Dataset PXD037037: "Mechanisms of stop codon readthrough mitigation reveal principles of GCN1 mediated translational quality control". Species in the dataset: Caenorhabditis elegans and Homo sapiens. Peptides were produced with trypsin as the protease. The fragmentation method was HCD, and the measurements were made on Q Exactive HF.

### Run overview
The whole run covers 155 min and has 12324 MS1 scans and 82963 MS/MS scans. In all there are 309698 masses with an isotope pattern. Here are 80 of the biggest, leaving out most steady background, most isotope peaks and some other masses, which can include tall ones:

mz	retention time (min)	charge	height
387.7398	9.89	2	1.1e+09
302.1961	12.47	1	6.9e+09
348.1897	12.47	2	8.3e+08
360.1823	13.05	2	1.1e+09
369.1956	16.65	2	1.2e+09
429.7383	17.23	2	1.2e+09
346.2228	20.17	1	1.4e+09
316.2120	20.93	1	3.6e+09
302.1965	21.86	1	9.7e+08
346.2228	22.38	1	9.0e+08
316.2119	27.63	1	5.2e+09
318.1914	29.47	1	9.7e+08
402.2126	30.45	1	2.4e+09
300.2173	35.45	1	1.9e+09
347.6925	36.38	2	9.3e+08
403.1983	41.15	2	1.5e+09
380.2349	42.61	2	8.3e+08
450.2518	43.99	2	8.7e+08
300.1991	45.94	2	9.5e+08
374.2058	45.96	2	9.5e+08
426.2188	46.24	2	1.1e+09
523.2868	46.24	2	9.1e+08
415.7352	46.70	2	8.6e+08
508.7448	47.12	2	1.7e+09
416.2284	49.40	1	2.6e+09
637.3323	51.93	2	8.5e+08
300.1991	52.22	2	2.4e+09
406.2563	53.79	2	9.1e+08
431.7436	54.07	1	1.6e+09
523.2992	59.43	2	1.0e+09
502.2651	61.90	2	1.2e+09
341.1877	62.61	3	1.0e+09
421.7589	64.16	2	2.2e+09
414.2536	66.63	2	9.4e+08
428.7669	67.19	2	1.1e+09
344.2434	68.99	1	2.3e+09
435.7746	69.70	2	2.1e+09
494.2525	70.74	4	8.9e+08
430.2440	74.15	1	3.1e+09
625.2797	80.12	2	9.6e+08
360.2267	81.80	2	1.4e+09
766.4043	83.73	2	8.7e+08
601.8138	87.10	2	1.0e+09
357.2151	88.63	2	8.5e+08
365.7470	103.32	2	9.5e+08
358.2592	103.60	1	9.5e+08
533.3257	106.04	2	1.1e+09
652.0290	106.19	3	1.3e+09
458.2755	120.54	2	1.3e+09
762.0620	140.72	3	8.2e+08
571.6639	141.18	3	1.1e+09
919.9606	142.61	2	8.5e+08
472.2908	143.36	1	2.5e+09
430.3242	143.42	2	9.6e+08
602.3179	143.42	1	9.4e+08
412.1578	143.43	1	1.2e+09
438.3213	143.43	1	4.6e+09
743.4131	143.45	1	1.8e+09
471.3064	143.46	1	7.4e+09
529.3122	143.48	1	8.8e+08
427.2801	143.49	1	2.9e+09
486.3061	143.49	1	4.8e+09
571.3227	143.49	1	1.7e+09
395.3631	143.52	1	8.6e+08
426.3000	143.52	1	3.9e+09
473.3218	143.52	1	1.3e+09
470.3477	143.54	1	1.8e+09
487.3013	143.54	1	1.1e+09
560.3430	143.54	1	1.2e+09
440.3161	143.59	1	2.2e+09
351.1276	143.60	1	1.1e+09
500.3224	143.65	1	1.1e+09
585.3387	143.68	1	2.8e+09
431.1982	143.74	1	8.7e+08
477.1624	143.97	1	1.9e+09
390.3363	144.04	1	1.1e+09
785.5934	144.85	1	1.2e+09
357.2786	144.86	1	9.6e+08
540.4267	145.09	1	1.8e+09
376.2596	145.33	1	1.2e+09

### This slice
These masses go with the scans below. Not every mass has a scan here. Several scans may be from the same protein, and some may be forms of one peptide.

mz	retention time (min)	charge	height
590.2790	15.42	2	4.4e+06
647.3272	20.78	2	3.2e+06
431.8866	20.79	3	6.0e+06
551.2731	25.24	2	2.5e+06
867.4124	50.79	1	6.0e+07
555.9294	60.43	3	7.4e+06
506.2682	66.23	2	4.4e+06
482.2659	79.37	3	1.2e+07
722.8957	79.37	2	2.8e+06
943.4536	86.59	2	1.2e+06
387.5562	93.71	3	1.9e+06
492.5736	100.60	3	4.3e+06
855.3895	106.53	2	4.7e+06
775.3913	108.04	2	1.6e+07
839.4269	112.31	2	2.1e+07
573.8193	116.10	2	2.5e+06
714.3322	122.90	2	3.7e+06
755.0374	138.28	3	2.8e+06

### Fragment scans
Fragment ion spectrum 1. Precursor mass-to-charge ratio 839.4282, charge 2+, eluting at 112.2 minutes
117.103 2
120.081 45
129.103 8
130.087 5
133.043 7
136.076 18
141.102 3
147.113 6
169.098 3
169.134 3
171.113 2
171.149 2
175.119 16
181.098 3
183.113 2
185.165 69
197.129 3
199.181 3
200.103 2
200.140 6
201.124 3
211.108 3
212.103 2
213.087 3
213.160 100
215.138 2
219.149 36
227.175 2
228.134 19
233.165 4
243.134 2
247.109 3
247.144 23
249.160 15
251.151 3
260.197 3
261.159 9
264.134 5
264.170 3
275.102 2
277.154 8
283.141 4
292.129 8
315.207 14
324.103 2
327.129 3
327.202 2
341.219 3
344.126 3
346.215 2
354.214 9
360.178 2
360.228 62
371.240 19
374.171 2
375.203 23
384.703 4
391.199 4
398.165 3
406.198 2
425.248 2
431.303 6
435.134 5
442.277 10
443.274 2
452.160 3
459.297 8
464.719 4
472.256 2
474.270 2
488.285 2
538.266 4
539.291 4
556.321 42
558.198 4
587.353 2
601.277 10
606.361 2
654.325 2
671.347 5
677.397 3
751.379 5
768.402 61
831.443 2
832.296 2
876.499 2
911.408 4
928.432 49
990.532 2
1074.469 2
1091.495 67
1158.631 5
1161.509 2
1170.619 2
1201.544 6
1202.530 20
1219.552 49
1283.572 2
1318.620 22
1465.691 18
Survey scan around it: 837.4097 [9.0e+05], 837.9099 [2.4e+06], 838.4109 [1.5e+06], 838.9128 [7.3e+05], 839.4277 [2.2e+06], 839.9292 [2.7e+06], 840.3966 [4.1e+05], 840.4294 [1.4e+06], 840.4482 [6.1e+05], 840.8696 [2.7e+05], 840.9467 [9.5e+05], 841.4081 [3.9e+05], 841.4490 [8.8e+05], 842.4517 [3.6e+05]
Potential peptides:
1. VIFVQYC[Carbamidomethyl]PDNAPVR (very high, 99%)
From: Actin-depolymerizing factor 2, isoform c (unc-60, Q07749)
Peak assignments: 120.08 -> F immonium, 133.04 -> C(cam) immonium, 136.08 -> Y immonium, 141.10 -> int. AP-CO, 169.10 -> int. AP, 169.13 -> int. PV-CO, 175.12 -> y1, 185.17 -> a2, 197.13 -> int. PV, 200.14 -> int. VQ-CO, 213.09 -> int. PD, 213.16 -> b2, 219.15 -> int. FV-CO, 228.13 -> int. VQ, 233.17 -> int. IF-CO, 247.14 -> int. FV, 261.16 -> int. IF, 264.13 -> int. QY-CO, 283.14 -> int. NAP, 292.13 -> int. QY, 324.10 -> int. YC[Carbamidomethyl], 327.13 -> int. PDN, 354.21 -> y3-NH3, 360.23 -> b3, 371.24 -> y3, 375.20 -> int. FVQ, 384.70 -> y7 2+, 391.20 -> int. VQY, 398.17 -> int. PDNA, 425.25 -> y4-NH3, 431.30 -> a4, 442.28 -> y4, 452.16 -> int. QYC[Carbamidomethyl], 459.30 -> b4, 464.72 -> y8 2+, 488.29 -> int. IFVQ, 538.27 -> int. FVQY, 539.29 -> y5-NH3, 556.32 -> y5, 587.35 -> b5, 601.28 -> y10-H2O 2+, 654.33 -> y6-NH3, 671.35 -> y6, 751.38 -> y7-NH3, 768.40 -> y7, 911.41 -> y8-NH3, 928.43 -> y8, 1074.47 -> y9-NH3, 1091.50 -> y9, 1201.54 -> y10-H2O, 1202.53 -> y10-NH3, 1219.55 -> y10, 1318.62 -> y11, 1465.69 -> y12

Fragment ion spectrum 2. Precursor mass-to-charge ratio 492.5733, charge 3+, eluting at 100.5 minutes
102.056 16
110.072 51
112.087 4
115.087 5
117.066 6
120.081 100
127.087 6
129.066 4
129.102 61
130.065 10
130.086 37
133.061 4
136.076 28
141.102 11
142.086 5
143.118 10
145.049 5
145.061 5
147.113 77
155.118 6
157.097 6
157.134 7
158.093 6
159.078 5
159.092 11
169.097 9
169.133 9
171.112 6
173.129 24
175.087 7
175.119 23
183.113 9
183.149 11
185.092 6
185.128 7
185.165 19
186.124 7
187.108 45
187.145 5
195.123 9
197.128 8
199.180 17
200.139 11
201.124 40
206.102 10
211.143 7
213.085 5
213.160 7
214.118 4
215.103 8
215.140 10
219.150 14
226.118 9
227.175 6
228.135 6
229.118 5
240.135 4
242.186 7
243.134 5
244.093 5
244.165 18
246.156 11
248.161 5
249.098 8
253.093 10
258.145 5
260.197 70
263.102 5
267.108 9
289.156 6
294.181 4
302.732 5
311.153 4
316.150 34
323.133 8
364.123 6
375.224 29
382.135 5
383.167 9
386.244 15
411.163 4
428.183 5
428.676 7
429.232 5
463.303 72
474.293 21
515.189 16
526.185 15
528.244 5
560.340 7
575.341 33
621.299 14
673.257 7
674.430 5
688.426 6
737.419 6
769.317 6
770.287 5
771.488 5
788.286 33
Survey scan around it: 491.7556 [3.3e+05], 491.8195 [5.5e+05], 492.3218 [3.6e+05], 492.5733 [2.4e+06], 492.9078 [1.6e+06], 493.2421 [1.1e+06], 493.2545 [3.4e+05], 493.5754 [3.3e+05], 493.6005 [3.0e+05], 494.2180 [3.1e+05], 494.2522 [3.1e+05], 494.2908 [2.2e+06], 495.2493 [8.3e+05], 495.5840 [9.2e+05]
Potential peptides:
1. GSEHDFDLTVDIK (very high, 99%)
From: Vacuolar protein sorting-associated protein 13 (vps-13a, Q94010)
Peak assignments: 102.06 -> E immonium, 110.07 -> H immonium, 117.07 -> a2, 120.08 -> F immonium, 129.10 -> y1-H2O, 130.09 -> y1-NH3, 145.06 -> b2, 147.11 -> y1, 242.19 -> y2-H2O, 260.20 -> y2, 316.15 -> int. TVD, 364.12 -> int. EHD-H2O, 375.22 -> y3, 382.14 -> int. EHD, 383.17 -> a4, 411.16 -> b4, 429.23 -> int. DLTV, 474.29 -> y4, 515.19 -> int. HDFD, 526.19 -> b5, 575.34 -> y5, 673.26 -> b6, 688.43 -> y6, 788.29 -> b7

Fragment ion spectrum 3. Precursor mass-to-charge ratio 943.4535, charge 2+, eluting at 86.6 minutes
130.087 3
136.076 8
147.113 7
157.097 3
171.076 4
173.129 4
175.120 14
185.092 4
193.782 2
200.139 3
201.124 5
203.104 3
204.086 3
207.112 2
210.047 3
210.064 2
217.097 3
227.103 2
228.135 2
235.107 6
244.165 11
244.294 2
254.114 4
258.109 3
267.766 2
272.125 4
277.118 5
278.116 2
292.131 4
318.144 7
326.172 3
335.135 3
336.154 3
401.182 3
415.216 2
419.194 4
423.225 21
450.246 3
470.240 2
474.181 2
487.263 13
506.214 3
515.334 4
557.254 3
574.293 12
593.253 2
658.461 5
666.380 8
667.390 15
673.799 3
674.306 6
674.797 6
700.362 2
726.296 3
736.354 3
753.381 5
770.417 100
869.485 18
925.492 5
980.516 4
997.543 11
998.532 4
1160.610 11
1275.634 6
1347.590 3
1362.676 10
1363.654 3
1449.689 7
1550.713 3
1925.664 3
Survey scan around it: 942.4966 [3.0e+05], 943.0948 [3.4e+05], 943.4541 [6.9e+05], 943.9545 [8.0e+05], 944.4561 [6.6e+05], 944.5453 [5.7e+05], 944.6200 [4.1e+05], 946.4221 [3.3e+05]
Potential peptides:
1. FSTTSSDYQVPVSPQSR (very high, 99%)
From: Wsv136 (C38H2.3, Q7YX56)
Peak assignments: 136.08 -> Y immonium, 157.10 -> int. SP-CO, 175.12 -> y1, 185.09 -> int. SP, 200.14 -> int. QV-CO, 203.10 -> int. TT, 207.11 -> a2, 217.10 -> b2-H2O, 228.14 -> int. QV, 235.11 -> b2, 292.13 -> int. YQ, 318.14 -> b3-H2O, 336.15 -> b3, 419.19 -> b4-H2O, 470.24 -> y4-NH3, 487.26 -> y4, 574.29 -> y5, 593.25 -> b6-H2O, 726.30 -> b7, 753.38 -> y7-NH3, 770.42 -> y7, 869.49 -> y8, 980.52 -> y9-NH3, 997.54 -> y9, 1160.61 -> y10, 1275.63 -> y11, 1362.68 -> y12, 1449.69 -> y13

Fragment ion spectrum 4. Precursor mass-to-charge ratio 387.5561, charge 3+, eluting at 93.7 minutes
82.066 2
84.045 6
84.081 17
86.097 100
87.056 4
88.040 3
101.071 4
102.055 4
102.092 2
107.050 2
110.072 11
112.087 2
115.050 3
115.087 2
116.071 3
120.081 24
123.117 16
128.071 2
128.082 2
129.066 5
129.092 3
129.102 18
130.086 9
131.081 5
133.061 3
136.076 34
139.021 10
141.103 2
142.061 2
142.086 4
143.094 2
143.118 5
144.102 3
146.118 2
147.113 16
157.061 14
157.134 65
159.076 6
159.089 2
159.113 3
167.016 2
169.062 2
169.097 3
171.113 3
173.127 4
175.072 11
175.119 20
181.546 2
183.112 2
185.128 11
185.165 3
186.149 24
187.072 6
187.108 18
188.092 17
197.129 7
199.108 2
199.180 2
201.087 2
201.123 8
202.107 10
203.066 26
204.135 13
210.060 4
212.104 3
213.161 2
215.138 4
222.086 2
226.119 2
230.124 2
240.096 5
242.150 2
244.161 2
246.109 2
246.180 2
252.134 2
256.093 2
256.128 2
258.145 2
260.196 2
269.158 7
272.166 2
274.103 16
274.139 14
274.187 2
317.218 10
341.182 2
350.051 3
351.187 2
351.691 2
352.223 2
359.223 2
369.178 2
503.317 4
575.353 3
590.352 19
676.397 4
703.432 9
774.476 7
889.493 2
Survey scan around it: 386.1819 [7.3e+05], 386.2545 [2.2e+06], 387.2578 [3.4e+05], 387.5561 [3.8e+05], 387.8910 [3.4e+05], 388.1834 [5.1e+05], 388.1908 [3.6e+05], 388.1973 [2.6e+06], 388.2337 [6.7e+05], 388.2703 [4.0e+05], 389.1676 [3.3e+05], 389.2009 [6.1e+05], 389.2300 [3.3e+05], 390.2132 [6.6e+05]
Potential peptides:
1. ALSDALSK[Carboxymethyl]IGK (moderate, 75%)
From: Oligomycin sensitivity conferral protein (atp-3, Q7JNG1), if the peptide is right
Peak assignments: 84.08 -> K-NH3 immonium, 86.10 -> L/I immonium, 88.04 -> D immonium, 129.10 -> y1-H2O, 130.09 -> y1-NH3, 147.11 -> y1, 157.13 -> a2, 159.11 -> y3 2+, 185.13 -> b2, 187.11 -> y2-NH3, 204.14 -> y2, 244.16 -> a3, 256.09 -> int. SDA-H2O, 274.10 -> int. SDA, 317.22 -> y3, 352.22 -> y6 2+, 369.18 -> b4-H2O, 503.32 -> y4, 590.35 -> y5, 703.43 -> y6, 774.48 -> y7, 889.49 -> y8

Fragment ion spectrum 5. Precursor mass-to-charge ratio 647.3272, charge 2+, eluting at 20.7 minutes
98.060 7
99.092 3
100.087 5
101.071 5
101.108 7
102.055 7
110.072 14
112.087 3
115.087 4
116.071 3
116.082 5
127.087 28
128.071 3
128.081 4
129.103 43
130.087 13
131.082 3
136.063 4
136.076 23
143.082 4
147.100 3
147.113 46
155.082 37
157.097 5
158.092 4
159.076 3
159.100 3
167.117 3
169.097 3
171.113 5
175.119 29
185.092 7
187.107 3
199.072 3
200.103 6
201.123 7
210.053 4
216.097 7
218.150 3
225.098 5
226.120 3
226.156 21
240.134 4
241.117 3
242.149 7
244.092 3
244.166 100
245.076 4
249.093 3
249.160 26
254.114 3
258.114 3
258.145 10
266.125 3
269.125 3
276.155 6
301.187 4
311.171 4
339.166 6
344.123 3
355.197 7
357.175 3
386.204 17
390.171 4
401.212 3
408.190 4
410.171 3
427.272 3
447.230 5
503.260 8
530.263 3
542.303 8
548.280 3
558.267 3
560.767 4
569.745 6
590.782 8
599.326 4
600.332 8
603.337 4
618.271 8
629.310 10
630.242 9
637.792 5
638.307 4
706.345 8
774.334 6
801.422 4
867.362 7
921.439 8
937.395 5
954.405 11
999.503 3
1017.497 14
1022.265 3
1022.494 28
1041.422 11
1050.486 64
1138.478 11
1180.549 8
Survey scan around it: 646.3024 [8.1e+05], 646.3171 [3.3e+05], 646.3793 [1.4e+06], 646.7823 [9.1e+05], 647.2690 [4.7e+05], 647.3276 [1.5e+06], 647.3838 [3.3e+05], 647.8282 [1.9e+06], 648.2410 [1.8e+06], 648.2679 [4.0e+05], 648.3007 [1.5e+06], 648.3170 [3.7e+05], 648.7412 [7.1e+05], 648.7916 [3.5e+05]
Potential peptides:
1. IYTDRNTGEPK (very high, 99%)
From: RNA-binding protein FUS (fust-1, Q18265)
Peak assignments: 101.11 -> K immonium, 102.06 -> E immonium, 112.09 -> R-NH3 immonium, 129.10 -> y1-H2O, 130.09 -> y1-NH3, 136.08 -> Y immonium, 147.11 -> y1, 226.16 -> y2-H2O, 244.17 -> y2, 249.16 -> a2, 355.20 -> y3-H2O, 401.21 -> y7 2+, 590.78 -> y10 2+, 801.42 -> y7, 921.44 -> b8, 1017.50 -> y9, 1022.49 -> a9, 1050.49 -> b9, 1180.55 -> y10

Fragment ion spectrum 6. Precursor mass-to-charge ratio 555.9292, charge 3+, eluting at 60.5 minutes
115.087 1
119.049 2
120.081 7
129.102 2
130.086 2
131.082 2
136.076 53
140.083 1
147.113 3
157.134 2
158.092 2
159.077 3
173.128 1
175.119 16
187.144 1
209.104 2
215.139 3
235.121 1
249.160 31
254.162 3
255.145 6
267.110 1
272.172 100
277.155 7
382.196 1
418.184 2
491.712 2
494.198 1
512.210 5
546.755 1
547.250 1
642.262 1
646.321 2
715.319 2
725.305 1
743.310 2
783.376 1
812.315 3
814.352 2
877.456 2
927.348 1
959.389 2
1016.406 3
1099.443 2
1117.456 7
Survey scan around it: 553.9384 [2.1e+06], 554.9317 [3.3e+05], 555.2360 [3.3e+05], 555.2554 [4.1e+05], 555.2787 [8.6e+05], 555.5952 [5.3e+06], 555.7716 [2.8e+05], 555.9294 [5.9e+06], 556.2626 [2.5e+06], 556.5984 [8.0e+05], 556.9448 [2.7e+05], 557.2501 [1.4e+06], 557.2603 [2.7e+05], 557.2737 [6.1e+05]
Potential peptides:
1. YLTGFGNEHATSDPR isolated at M+1 (moderate, 75%)
From: Homogentisate 1,2-dioxygenase (hgo-1, Q9Y041), if the peptide is right
Peak assignments: 120.08 -> F immonium, 131.08 -> int. TG-CO, 136.08 -> Y immonium, 158.09 -> y1-NH3, 159.08 -> int. TG, 175.12 -> y1, 187.14 -> int. LT-CO, 209.10 -> int. HA, 215.14 -> int. LT, 249.16 -> a2, 254.16 -> y2-H2O, 255.15 -> y2-NH3, 267.11 -> int. EH, 272.17 -> y2, 277.16 -> b2, 646.32 -> y6, 783.38 -> y7

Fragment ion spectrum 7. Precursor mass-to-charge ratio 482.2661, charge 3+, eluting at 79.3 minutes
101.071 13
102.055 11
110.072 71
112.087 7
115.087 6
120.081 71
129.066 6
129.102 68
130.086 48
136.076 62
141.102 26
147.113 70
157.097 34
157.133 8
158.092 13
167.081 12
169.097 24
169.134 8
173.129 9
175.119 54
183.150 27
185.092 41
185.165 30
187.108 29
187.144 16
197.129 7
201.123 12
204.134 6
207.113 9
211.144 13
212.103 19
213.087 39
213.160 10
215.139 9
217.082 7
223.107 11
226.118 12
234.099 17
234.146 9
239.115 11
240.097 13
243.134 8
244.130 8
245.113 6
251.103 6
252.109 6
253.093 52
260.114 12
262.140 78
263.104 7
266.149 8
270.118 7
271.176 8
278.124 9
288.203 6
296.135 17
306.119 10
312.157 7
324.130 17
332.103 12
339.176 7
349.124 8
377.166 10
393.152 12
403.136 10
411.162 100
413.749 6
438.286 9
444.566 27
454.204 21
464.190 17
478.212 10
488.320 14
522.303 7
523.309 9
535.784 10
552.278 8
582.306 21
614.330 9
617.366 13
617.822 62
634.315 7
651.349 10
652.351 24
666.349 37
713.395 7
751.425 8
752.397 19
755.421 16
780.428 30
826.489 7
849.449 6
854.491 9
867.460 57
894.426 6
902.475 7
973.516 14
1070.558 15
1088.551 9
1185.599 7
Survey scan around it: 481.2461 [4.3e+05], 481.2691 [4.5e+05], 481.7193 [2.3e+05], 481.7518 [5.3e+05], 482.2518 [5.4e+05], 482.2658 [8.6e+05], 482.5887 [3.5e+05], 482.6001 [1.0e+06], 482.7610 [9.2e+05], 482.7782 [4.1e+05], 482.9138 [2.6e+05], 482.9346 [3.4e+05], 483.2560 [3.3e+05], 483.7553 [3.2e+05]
Potential peptides:
1. IPALRPYGVTDDK (very high, 99%)
From: NADH dehydrogenase [ubiquinone] 1 alpha subcomplex subunit 4 (CELE_Y11D7A.10, Q9U2R7)
Peak assignments: 112.09 -> R-NH3 immonium, 129.10 -> y1-H2O, 130.09 -> y1-NH3, 136.08 -> Y immonium, 147.11 -> y1, 183.15 -> a2, 211.14 -> b2, 244.13 -> y2-H2O, 245.11 -> y2-NH3, 262.14 -> y2, 377.17 -> y3, 438.29 -> int. PALR, 444.57 -> y12 3+, 478.21 -> y4, 582.31 -> y10 2+, 617.82 -> y11 2+, 666.35 -> y12 2+, 894.43 -> y8

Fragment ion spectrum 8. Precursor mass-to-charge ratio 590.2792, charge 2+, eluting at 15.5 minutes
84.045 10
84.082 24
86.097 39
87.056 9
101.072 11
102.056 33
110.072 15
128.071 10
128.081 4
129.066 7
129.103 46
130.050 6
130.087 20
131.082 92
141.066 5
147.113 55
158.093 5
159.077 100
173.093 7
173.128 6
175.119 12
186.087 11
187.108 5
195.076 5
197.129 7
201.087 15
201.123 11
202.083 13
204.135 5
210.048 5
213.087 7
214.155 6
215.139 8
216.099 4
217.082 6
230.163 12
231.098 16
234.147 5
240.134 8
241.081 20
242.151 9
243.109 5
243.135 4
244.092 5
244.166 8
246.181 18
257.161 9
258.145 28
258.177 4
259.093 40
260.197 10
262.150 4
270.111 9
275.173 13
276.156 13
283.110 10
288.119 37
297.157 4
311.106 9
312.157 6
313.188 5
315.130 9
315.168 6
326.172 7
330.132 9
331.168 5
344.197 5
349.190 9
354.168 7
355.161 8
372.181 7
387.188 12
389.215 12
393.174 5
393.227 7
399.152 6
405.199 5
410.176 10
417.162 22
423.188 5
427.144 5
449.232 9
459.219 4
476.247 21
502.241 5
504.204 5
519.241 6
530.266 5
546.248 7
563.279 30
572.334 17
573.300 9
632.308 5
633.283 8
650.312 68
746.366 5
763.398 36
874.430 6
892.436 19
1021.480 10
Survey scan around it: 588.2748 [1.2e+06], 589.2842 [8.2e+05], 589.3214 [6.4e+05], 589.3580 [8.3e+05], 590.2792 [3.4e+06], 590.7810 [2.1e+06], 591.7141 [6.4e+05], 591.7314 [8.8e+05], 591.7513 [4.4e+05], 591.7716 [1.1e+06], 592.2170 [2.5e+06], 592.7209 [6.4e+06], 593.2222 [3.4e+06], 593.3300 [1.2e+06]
Potential peptides:
1. SAEELSSSNQK (very high, 99%)
From: Oligomycin sensitivity conferral protein (atp-3, Q7JNG1)
Peak assignments: 84.05 -> E-H2O immonium, 84.08 -> K-NH3 immonium, 86.10 -> L/I immonium, 87.06 -> N immonium, 101.07 -> Q immonium, 102.06 -> E immonium, 129.10 -> y1-H2O, 130.09 -> y1-NH3, 131.08 -> a2, 141.07 -> b2-H2O, 147.11 -> y1, 159.08 -> b2, 173.09 -> int. AE-CO, 173.13 -> int. LS-CO, 201.09 -> int. AE, 201.12 -> int. LS, 202.08 -> int. SN, 215.14 -> int. EL-CO, 231.10 -> int. EE-CO, 241.08 -> int. EE-H2O, 243.11 -> int. NQ, 243.14 -> int. EL, 257.16 -> y2-H2O, 258.15 -> y2-NH3, 259.09 -> int. EE, 270.11 -> b3-H2O, 275.17 -> y2, 288.12 -> b3, 330.13 -> int. AEE, 389.22 -> y3, 399.15 -> b4-H2O, 417.16 -> b4, 459.22 -> y4-NH3, 476.25 -> y4, 502.24 -> y9-H2O 2+, 546.25 -> y5-NH3, 563.28 -> y5, 633.28 -> y6-NH3, 650.31 -> y6, 746.37 -> y7-NH3, 763.40 -> y7, 874.43 -> y8-H2O, 892.44 -> y8, 1021.48 -> y9

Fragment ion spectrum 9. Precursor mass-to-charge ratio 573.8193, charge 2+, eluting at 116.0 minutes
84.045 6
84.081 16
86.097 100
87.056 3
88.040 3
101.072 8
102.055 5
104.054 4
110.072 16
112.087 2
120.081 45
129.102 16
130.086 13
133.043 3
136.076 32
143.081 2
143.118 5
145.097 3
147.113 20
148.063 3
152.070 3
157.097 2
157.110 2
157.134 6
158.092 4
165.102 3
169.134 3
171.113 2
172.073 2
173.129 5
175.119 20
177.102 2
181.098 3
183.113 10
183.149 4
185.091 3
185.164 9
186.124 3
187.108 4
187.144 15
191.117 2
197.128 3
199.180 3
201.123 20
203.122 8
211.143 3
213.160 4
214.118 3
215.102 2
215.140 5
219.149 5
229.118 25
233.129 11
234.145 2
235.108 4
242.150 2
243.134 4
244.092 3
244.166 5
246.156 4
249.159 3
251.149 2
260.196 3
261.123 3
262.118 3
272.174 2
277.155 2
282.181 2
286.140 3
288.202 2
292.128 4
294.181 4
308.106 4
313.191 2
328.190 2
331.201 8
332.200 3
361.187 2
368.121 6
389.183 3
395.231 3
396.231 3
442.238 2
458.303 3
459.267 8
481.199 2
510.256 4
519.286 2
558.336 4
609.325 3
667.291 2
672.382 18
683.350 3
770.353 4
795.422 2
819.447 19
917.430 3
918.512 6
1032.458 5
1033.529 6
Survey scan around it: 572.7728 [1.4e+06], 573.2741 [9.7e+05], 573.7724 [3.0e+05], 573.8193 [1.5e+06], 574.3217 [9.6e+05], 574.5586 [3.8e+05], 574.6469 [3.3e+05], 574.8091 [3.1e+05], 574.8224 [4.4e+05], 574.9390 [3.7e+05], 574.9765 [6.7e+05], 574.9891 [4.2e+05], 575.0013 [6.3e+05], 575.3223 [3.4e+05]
Potential peptides:
1. LDVFNVNVAR (very high, 99%)
From: Vacuolar protein sorting-associated protein 13 (vps-13a, Q94010)
Peak assignments: 86.10 -> L/I immonium, 87.06 -> N immonium, 88.04 -> D immonium, 112.09 -> R-NH3 immonium, 120.08 -> F immonium, 143.12 -> int. VA-CO, 157.11 -> y1-H2O, 158.09 -> y1-NH3, 171.11 -> int. VA, 175.12 -> y1, 186.12 -> int. NV-CO, 187.11 -> int. DV-CO, 201.12 -> a2, 214.12 -> int. NV, 215.10 -> int. DV, 229.12 -> b2, 246.16 -> y2, 262.12 -> int. FN, 328.19 -> b3, 361.19 -> int. VFN, 442.24 -> y4-NH3, 459.27 -> y4, 558.34 -> y5, 672.38 -> y6, 819.45 -> y7, 918.51 -> y8, 1033.53 -> y9

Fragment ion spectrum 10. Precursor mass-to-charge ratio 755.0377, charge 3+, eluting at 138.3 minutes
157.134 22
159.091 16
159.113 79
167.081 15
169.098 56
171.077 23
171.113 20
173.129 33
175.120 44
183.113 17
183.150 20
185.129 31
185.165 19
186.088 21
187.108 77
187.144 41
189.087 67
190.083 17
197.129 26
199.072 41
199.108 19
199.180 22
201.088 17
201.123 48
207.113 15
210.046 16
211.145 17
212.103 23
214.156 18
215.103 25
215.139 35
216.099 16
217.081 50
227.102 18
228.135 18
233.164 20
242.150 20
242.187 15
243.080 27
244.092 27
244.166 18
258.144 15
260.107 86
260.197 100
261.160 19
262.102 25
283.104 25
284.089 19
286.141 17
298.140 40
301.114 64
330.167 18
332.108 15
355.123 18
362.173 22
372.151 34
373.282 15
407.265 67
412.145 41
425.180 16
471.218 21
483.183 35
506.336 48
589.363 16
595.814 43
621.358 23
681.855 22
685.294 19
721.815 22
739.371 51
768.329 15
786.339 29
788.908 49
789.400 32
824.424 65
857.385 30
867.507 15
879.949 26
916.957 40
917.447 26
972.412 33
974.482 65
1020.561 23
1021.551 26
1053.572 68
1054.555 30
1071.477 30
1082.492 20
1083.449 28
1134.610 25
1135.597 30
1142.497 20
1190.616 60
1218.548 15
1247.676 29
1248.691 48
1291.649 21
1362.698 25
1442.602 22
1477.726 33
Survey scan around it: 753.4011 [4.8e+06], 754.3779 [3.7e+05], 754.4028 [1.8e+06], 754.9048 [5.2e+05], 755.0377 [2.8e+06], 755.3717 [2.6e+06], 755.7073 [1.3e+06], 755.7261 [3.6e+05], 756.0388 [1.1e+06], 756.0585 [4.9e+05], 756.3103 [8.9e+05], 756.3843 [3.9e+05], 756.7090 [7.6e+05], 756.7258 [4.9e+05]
Potential peptides:
1. VSEN[Deamidated]GQAVDATHGEFVDVFLK (high, 95%)
From: Vacuolar protein sorting-associated protein 13 (vps-13a, Q94010)
Peak assignments: 159.11 -> a2, 169.10 -> b2-H2O, 187.11 -> b2, 242.19 -> y2-H2O, 260.20 -> y2, 286.14 -> int. AVD, 298.14 -> b3-H2O, 301.11 -> int. N[Deamidated]GQ, 332.11 -> int. SEN[Deamidated], 362.17 -> int. FVD, 372.15 -> int. N[Deamidated]GQA, 407.27 -> y3, 425.18 -> int. DATH, 506.34 -> y4, 595.81 -> y10 2+, 621.36 -> y5, 681.86 -> y12 2+, 739.37 -> y13 2+, 788.91 -> y14 2+, 824.42 -> y15 2+, 867.51 -> y7, 879.95 -> y16-NH3 2+, 916.96 -> y17 2+, 972.41 -> b10, 974.48 -> y18 2+, 1053.57 -> y9, 1082.49 -> y20 2+, 1190.62 -> y10, 1291.65 -> y11, 1362.70 -> y12, 1477.73 -> y13

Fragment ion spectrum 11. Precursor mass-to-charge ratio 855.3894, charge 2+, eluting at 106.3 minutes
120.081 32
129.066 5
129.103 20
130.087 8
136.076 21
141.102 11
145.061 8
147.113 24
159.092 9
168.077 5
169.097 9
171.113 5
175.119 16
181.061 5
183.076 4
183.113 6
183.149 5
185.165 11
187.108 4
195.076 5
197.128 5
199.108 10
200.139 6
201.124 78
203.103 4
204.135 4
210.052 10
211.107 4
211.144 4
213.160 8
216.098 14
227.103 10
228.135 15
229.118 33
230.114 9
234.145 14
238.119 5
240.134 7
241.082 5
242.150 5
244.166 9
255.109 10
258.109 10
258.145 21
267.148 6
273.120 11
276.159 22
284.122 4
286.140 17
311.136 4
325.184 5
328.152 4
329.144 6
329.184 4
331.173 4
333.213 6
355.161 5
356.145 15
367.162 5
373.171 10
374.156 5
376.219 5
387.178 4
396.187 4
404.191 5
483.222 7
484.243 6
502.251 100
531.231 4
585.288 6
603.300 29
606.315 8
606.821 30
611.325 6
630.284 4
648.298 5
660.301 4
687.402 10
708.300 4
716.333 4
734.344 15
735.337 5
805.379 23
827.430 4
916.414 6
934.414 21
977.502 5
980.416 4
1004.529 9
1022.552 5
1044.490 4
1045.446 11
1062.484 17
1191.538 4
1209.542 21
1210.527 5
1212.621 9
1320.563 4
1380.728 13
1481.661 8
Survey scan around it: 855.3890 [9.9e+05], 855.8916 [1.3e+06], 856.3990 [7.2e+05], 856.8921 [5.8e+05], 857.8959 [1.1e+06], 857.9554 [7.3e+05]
Potential peptides:
1. DIGSQFQEAMTPEEK (very high, 99%)
From: Vacuolar protein sorting-associated protein 13 (vps-13a, Q94010)
Peak assignments: 120.08 -> F immonium, 129.10 -> y1-H2O, 130.09 -> y1-NH3, 145.06 -> int. GS, 147.11 -> y1, 171.11 -> int. IG, 199.11 -> int. TP, 201.12 -> a2, 211.11 -> b2-H2O, 216.10 -> int. SQ, 227.10 -> int. PE, 229.12 -> b2, 230.11 -> int. QE-CO, 255.11 -> int. GSQ-H2O, 258.11 -> int. QE, 258.15 -> a3, 273.12 -> int. GSQ, 276.16 -> y2, 286.14 -> b3, 311.14 -> int. QEA-H2O, 328.15 -> int. TPE, 329.14 -> int. QEA, 355.16 -> b4-H2O, 356.15 -> int. PEE, 373.17 -> b4, 404.19 -> int. QFQ, 483.22 -> b5-H2O, 484.24 -> y4-H2O, 502.25 -> y4, 585.29 -> y5-H2O, 603.30 -> y5, 630.28 -> b6-H2O, 648.30 -> b6, 660.30 -> y11-H2O 2+, 716.33 -> y6-H2O, 734.34 -> y6, 805.38 -> y7, 916.41 -> y8-H2O, 934.41 -> y8, 1045.45 -> y9-NH3, 1062.48 -> y9, 1191.54 -> y10-H2O, 1209.54 -> y10, 1320.56 -> y11-NH3, 1481.66 -> y13

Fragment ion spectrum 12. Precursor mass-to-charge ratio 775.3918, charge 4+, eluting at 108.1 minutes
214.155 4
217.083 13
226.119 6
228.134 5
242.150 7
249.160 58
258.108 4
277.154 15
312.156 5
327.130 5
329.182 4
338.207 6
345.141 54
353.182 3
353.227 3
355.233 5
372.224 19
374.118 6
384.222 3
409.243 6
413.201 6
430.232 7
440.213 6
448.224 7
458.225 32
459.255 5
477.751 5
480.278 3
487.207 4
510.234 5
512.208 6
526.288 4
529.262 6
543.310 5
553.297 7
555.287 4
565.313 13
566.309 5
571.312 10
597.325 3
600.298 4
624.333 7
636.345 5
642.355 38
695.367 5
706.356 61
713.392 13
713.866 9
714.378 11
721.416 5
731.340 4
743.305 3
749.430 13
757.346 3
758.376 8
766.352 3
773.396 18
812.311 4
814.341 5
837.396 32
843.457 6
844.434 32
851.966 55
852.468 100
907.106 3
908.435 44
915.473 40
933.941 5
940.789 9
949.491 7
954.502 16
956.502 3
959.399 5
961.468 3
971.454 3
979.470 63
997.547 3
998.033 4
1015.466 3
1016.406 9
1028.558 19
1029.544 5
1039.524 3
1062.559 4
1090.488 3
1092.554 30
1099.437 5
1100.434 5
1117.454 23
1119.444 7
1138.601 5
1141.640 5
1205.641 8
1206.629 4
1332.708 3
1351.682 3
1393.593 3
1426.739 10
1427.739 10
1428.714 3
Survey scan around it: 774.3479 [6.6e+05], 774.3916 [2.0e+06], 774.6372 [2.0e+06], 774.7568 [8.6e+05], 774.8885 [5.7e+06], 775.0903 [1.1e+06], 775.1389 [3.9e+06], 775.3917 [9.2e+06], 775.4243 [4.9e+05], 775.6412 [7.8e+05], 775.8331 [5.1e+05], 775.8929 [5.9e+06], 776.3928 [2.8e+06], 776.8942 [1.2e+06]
Potential peptides:
1. YLTGFGNEHATSDPRVPDALPVGQNSPQK isolated at M+3 (high, 90%)
From: Homogentisate 1,2-dioxygenase (hgo-1, Q9Y041)
Peak assignments: 249.16 -> a2, 277.15 -> b2, 312.16 -> int. VPD, 353.23 -> int. PRV, 372.22 -> y3, 459.26 -> y4, 477.75 -> y9 2+, 510.23 -> b9 2+, 555.29 -> y5-H2O, 636.35 -> int. PRVPDA, 758.38 -> y7, 843.46 -> y16-NH3 2+, 851.97 -> y16 2+, 852.47 -> y16 2+ M+1, 954.50 -> y9, 979.47 -> b18 2+, 1090.49 -> b10, 1138.60 -> y11, 1332.71 -> y13-H2O, 1393.59 -> b13

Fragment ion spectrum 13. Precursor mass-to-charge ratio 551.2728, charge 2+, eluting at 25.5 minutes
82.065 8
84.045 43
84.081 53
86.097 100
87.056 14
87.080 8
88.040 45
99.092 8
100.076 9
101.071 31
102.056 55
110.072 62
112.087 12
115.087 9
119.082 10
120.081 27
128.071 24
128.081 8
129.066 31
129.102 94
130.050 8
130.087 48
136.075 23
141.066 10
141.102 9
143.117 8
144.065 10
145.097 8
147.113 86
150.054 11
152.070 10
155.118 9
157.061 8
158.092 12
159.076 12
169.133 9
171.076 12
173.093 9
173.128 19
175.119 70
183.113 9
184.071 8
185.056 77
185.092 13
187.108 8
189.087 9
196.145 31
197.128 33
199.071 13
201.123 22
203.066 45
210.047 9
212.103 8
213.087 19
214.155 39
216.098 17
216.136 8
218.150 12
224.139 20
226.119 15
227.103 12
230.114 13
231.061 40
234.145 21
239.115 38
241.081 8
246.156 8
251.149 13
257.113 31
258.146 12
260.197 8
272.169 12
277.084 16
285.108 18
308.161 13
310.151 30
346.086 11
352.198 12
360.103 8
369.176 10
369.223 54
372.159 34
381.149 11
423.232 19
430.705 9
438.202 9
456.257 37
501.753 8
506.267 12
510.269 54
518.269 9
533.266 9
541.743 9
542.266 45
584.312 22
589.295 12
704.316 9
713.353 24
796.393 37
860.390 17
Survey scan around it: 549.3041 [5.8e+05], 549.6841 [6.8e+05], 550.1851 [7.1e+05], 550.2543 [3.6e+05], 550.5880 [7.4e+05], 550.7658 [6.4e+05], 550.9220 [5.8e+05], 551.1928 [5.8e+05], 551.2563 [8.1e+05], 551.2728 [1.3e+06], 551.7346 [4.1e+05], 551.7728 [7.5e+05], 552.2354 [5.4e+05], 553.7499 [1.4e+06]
Potential peptides:
1. QIM[Oxidation]EQSPPR (very high, 99%)
From: Vacuolar protein sorting-associated protein 13 (vps-13a, Q94010)
Peak assignments: 84.05 -> E-H2O immonium, 86.10 -> L/I immonium, 101.07 -> a1, 102.06 -> E immonium, 112.09 -> R-NH3 immonium, 158.09 -> y1-NH3, 175.12 -> y1, 214.16 -> a2, 224.14 -> b2-H2O, 272.17 -> y2, 352.20 -> y3-NH3, 369.22 -> y3, 372.16 -> b3-NH3, 430.71 -> y7 2+, 456.26 -> y4, 542.27 -> p-H2O 2+, 584.31 -> y5, 713.35 -> y6, 796.39 -> y7-CH4SO, 860.39 -> y7

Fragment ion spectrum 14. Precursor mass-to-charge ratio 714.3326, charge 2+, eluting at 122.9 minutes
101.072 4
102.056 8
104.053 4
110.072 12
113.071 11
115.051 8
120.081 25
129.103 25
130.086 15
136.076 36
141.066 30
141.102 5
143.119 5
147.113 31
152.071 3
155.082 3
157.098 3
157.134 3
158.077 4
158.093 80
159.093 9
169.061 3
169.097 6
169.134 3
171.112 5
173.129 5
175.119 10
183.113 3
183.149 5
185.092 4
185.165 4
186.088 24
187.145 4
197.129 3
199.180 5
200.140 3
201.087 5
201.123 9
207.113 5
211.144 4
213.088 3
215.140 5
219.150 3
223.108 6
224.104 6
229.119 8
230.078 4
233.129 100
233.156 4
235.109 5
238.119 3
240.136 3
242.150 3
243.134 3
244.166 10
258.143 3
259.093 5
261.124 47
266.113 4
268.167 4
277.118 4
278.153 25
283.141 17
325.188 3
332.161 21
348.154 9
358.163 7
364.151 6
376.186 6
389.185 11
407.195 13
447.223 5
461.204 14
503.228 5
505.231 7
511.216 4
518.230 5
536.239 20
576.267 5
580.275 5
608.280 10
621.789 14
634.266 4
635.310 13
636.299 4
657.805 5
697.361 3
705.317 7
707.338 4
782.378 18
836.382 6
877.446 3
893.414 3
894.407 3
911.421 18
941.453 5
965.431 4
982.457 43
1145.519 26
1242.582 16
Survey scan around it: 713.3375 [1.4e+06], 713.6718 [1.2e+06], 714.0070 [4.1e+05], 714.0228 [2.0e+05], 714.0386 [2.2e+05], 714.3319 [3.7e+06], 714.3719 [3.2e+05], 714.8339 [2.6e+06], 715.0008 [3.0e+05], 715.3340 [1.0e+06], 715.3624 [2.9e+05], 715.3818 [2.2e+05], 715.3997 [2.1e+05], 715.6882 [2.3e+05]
Potential peptides:
1. NAPYAEFVEEMK (very high, 99%)
From: Actin-depolymerizing factor 2, isoform c (unc-60, Q07749)
Peak assignments: 102.06 -> E immonium, 104.05 -> M immonium, 120.08 -> F immonium, 129.10 -> y1-H2O, 130.09 -> y1-NH3, 136.08 -> Y immonium, 141.10 -> int. AP-CO, 147.11 -> y1, 158.09 -> a2, 169.06 -> b2-NH3, 169.10 -> int. AP, 186.09 -> b2, 201.09 -> int. AE, 201.12 -> int. VE-CO, 207.11 -> int. YA-CO, 229.12 -> int. VE, 235.11 -> int. YA, 259.09 -> int. EE, 261.12 -> y2-NH3, 266.11 -> b3-NH3, 277.12 -> int. EF, 278.15 -> y2, 283.14 -> b3, 332.16 -> int. APY, 348.15 -> int. AEF, 358.16 -> int. VEE, 364.15 -> int. YAE, 376.19 -> int. EFV, 389.19 -> y3-H2O, 407.20 -> y3, 447.22 -> int. AEFV, 461.20 -> int. PYAE, 505.23 -> int. EFVE, 511.22 -> int. YAEF, 518.23 -> y4-H2O, 536.24 -> y4, 621.79 -> y10 2+, 635.31 -> y5, 707.34 -> int. PYAEFV, 782.38 -> y6, 893.41 -> y7-H2O, 911.42 -> y7, 965.43 -> y8-NH3, 982.46 -> y8, 1145.52 -> y9, 1242.58 -> y10

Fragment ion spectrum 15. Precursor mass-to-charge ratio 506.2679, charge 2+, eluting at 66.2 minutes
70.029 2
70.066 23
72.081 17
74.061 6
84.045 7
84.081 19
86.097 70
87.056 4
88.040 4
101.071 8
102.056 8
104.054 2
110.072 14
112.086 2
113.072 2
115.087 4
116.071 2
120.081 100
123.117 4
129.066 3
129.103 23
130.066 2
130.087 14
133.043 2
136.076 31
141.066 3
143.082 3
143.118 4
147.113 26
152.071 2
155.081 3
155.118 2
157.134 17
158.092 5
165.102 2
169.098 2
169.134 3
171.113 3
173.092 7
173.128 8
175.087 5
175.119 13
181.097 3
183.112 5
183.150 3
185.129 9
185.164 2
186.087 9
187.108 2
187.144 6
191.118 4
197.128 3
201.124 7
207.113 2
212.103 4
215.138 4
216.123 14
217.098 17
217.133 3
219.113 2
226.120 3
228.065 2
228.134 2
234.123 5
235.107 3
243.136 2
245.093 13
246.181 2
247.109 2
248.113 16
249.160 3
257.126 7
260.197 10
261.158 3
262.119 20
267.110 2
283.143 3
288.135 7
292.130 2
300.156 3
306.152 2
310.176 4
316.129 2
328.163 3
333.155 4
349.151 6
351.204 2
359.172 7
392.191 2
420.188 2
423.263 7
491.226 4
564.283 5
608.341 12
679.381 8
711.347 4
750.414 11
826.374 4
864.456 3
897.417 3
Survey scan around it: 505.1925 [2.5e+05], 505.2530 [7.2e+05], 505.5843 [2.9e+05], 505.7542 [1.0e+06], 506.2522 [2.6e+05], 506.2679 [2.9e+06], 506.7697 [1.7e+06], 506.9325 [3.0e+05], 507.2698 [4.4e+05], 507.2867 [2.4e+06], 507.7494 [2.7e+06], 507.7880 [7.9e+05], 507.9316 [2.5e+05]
Potential peptides:
1. FNAAGQYLK (very high, 99%)
From: Vacuolar protein sorting-associated protein 13 (vps-13a, Q94010)
Peak assignments: 84.05 -> Q-NH3 immonium, 84.08 -> K-NH3 immonium, 86.10 -> L/I immonium, 87.06 -> N immonium, 101.07 -> Q immonium, 115.09 -> int. AA-CO, 120.08 -> F immonium, 129.07 -> int. AG, 129.10 -> y1-H2O, 130.09 -> y1-NH3, 136.08 -> Y immonium, 143.08 -> int. AA, 147.11 -> y1, 158.09 -> int. NA-CO, 186.09 -> int. NA, 234.12 -> a2, 245.09 -> b2-NH3, 257.13 -> int. NAA, 260.20 -> y2, 262.12 -> b2, 292.13 -> int. QY, 316.13 -> b3-NH3, 328.16 -> int. AAGQ, 333.16 -> b3, 349.15 -> int. GQY, 420.19 -> int. AGQY, 423.26 -> y3, 608.34 -> y5, 679.38 -> y6, 750.41 -> y7, 864.46 -> y8

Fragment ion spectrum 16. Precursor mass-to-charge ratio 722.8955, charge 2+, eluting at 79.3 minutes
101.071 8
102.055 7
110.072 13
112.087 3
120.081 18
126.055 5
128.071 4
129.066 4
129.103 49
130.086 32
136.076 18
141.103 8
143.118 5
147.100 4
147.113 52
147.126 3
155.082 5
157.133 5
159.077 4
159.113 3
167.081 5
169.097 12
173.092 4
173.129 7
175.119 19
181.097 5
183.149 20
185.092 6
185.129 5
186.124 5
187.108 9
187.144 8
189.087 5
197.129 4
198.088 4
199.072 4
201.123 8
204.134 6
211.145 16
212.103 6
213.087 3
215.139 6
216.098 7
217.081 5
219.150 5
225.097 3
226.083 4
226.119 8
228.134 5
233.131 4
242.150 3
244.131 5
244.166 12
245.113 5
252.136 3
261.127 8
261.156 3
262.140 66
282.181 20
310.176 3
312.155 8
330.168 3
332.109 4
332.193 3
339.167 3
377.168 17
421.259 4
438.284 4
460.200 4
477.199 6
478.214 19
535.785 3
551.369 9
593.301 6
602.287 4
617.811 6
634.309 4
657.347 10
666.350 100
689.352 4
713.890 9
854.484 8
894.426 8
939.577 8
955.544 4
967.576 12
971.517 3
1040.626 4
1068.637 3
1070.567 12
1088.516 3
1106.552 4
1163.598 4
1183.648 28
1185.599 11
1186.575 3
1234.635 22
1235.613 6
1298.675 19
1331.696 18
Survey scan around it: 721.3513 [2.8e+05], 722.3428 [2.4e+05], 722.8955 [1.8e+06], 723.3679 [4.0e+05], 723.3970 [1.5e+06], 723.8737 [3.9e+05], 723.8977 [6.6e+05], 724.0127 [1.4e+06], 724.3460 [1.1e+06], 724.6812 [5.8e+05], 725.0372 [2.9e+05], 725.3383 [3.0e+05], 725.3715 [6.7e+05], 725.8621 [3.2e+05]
The same neutral mass as scan 7, in a different charge state and at about the same time. Shared peaks include scan 7's b2, y1, y2, y3, y4, y8 and y12 2+.
Potential peptides:
1. IPALRPYGVTDDK (very high, 99%)
From: NADH dehydrogenase [ubiquinone] 1 alpha subcomplex subunit 4 (CELE_Y11D7A.10, Q9U2R7)
Peak assignments: 112.09 -> R-NH3 immonium, 129.10 -> y1-H2O, 130.09 -> y1-NH3, 136.08 -> Y immonium, 141.10 -> int. PA-CO, 147.11 -> y1, 157.13 -> int. AL-CO, 169.10 -> int. PA, 173.13 -> int. VT-CO, 183.15 -> a2, 185.13 -> int. AL, 189.09 -> int. TD-CO, 199.07 -> int. TD-H2O, 201.12 -> int. VT, 211.15 -> b2, 217.08 -> int. TD, 244.13 -> y2-H2O, 245.11 -> y2-NH3, 262.14 -> y2, 282.18 -> b3, 332.11 -> int. TDD, 377.17 -> y3, 438.28 -> int. PALR, 460.20 -> y4-H2O, 478.21 -> y4, 551.37 -> b5, 634.31 -> y6, 657.35 -> y12-H2O 2+, 666.35 -> y12 2+, 713.89 -> p-H2O 2+, 894.43 -> y8, 939.58 -> a9, 967.58 -> b9, 1040.63 -> a10, 1068.64 -> b10, 1163.60 -> y10, 1183.65 -> b11, 1234.64 -> y11, 1298.68 -> b12, 1331.70 -> y12

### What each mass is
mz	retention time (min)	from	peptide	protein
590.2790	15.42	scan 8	SAEELSSSNQK	atp-3
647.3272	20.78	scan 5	IYTDRNTGEPK	fust-1
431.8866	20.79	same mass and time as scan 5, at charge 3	IYTDRNTGEPK	fust-1
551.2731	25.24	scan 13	QIM[Oxidation]EQSPPR	vps-13a
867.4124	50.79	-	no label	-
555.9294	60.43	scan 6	YLTGFGNEHATSDPR isolated at M+1 (uncertain)	hgo-1, if the peptide is right
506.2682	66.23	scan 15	FNAAGQYLK	vps-13a
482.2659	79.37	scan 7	IPALRPYGVTDDK	NADH dehydrogenase [ubiquinone] 1 alpha subcomplex subunit 4 (Q9U2R7)
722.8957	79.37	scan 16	IPALRPYGVTDDK	NADH dehydrogenase [ubiquinone] 1 alpha subcomplex subunit 4 (Q9U2R7)
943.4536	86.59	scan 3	FSTTSSDYQVPVSPQSR	C38H2.3
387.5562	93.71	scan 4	ALSDALSK[Carboxymethyl]IGK (uncertain)	atp-3, if the peptide is right
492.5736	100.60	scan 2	GSEHDFDLTVDIK	vps-13a
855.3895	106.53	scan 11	DIGSQFQEAMTPEEK	vps-13a
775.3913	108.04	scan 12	YLTGFGNEHATSDPRVPDALPVGQNSPQK isolated at M+3	hgo-1
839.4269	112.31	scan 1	VIFVQYC[Carbamidomethyl]PDNAPVR	unc-60
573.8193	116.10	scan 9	LDVFNVNVAR	vps-13a
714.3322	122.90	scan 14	NAPYAEFVEEMK	unc-60
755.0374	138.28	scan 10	VSEN[Deamidated]GQAVDATHGEFVDVFLK	vps-13a

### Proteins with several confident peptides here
- Scans 1 and 14: 2 peptides of Actin-depolymerizing factor 2, isoform c (unc-60, Q07749). These scans cover residues 47-58 and 92-105 of its 152 residues.
- Scans 2, 9, 10, 11, 13 and 15: 6 peptides of Vacuolar protein sorting-associated protein 13 (vps-13a, Q94010). These scans cover residues 309-317, 395-404, 450-464, 1195-1203, 1920-1940 and 2329-2341 of its 3212 residues.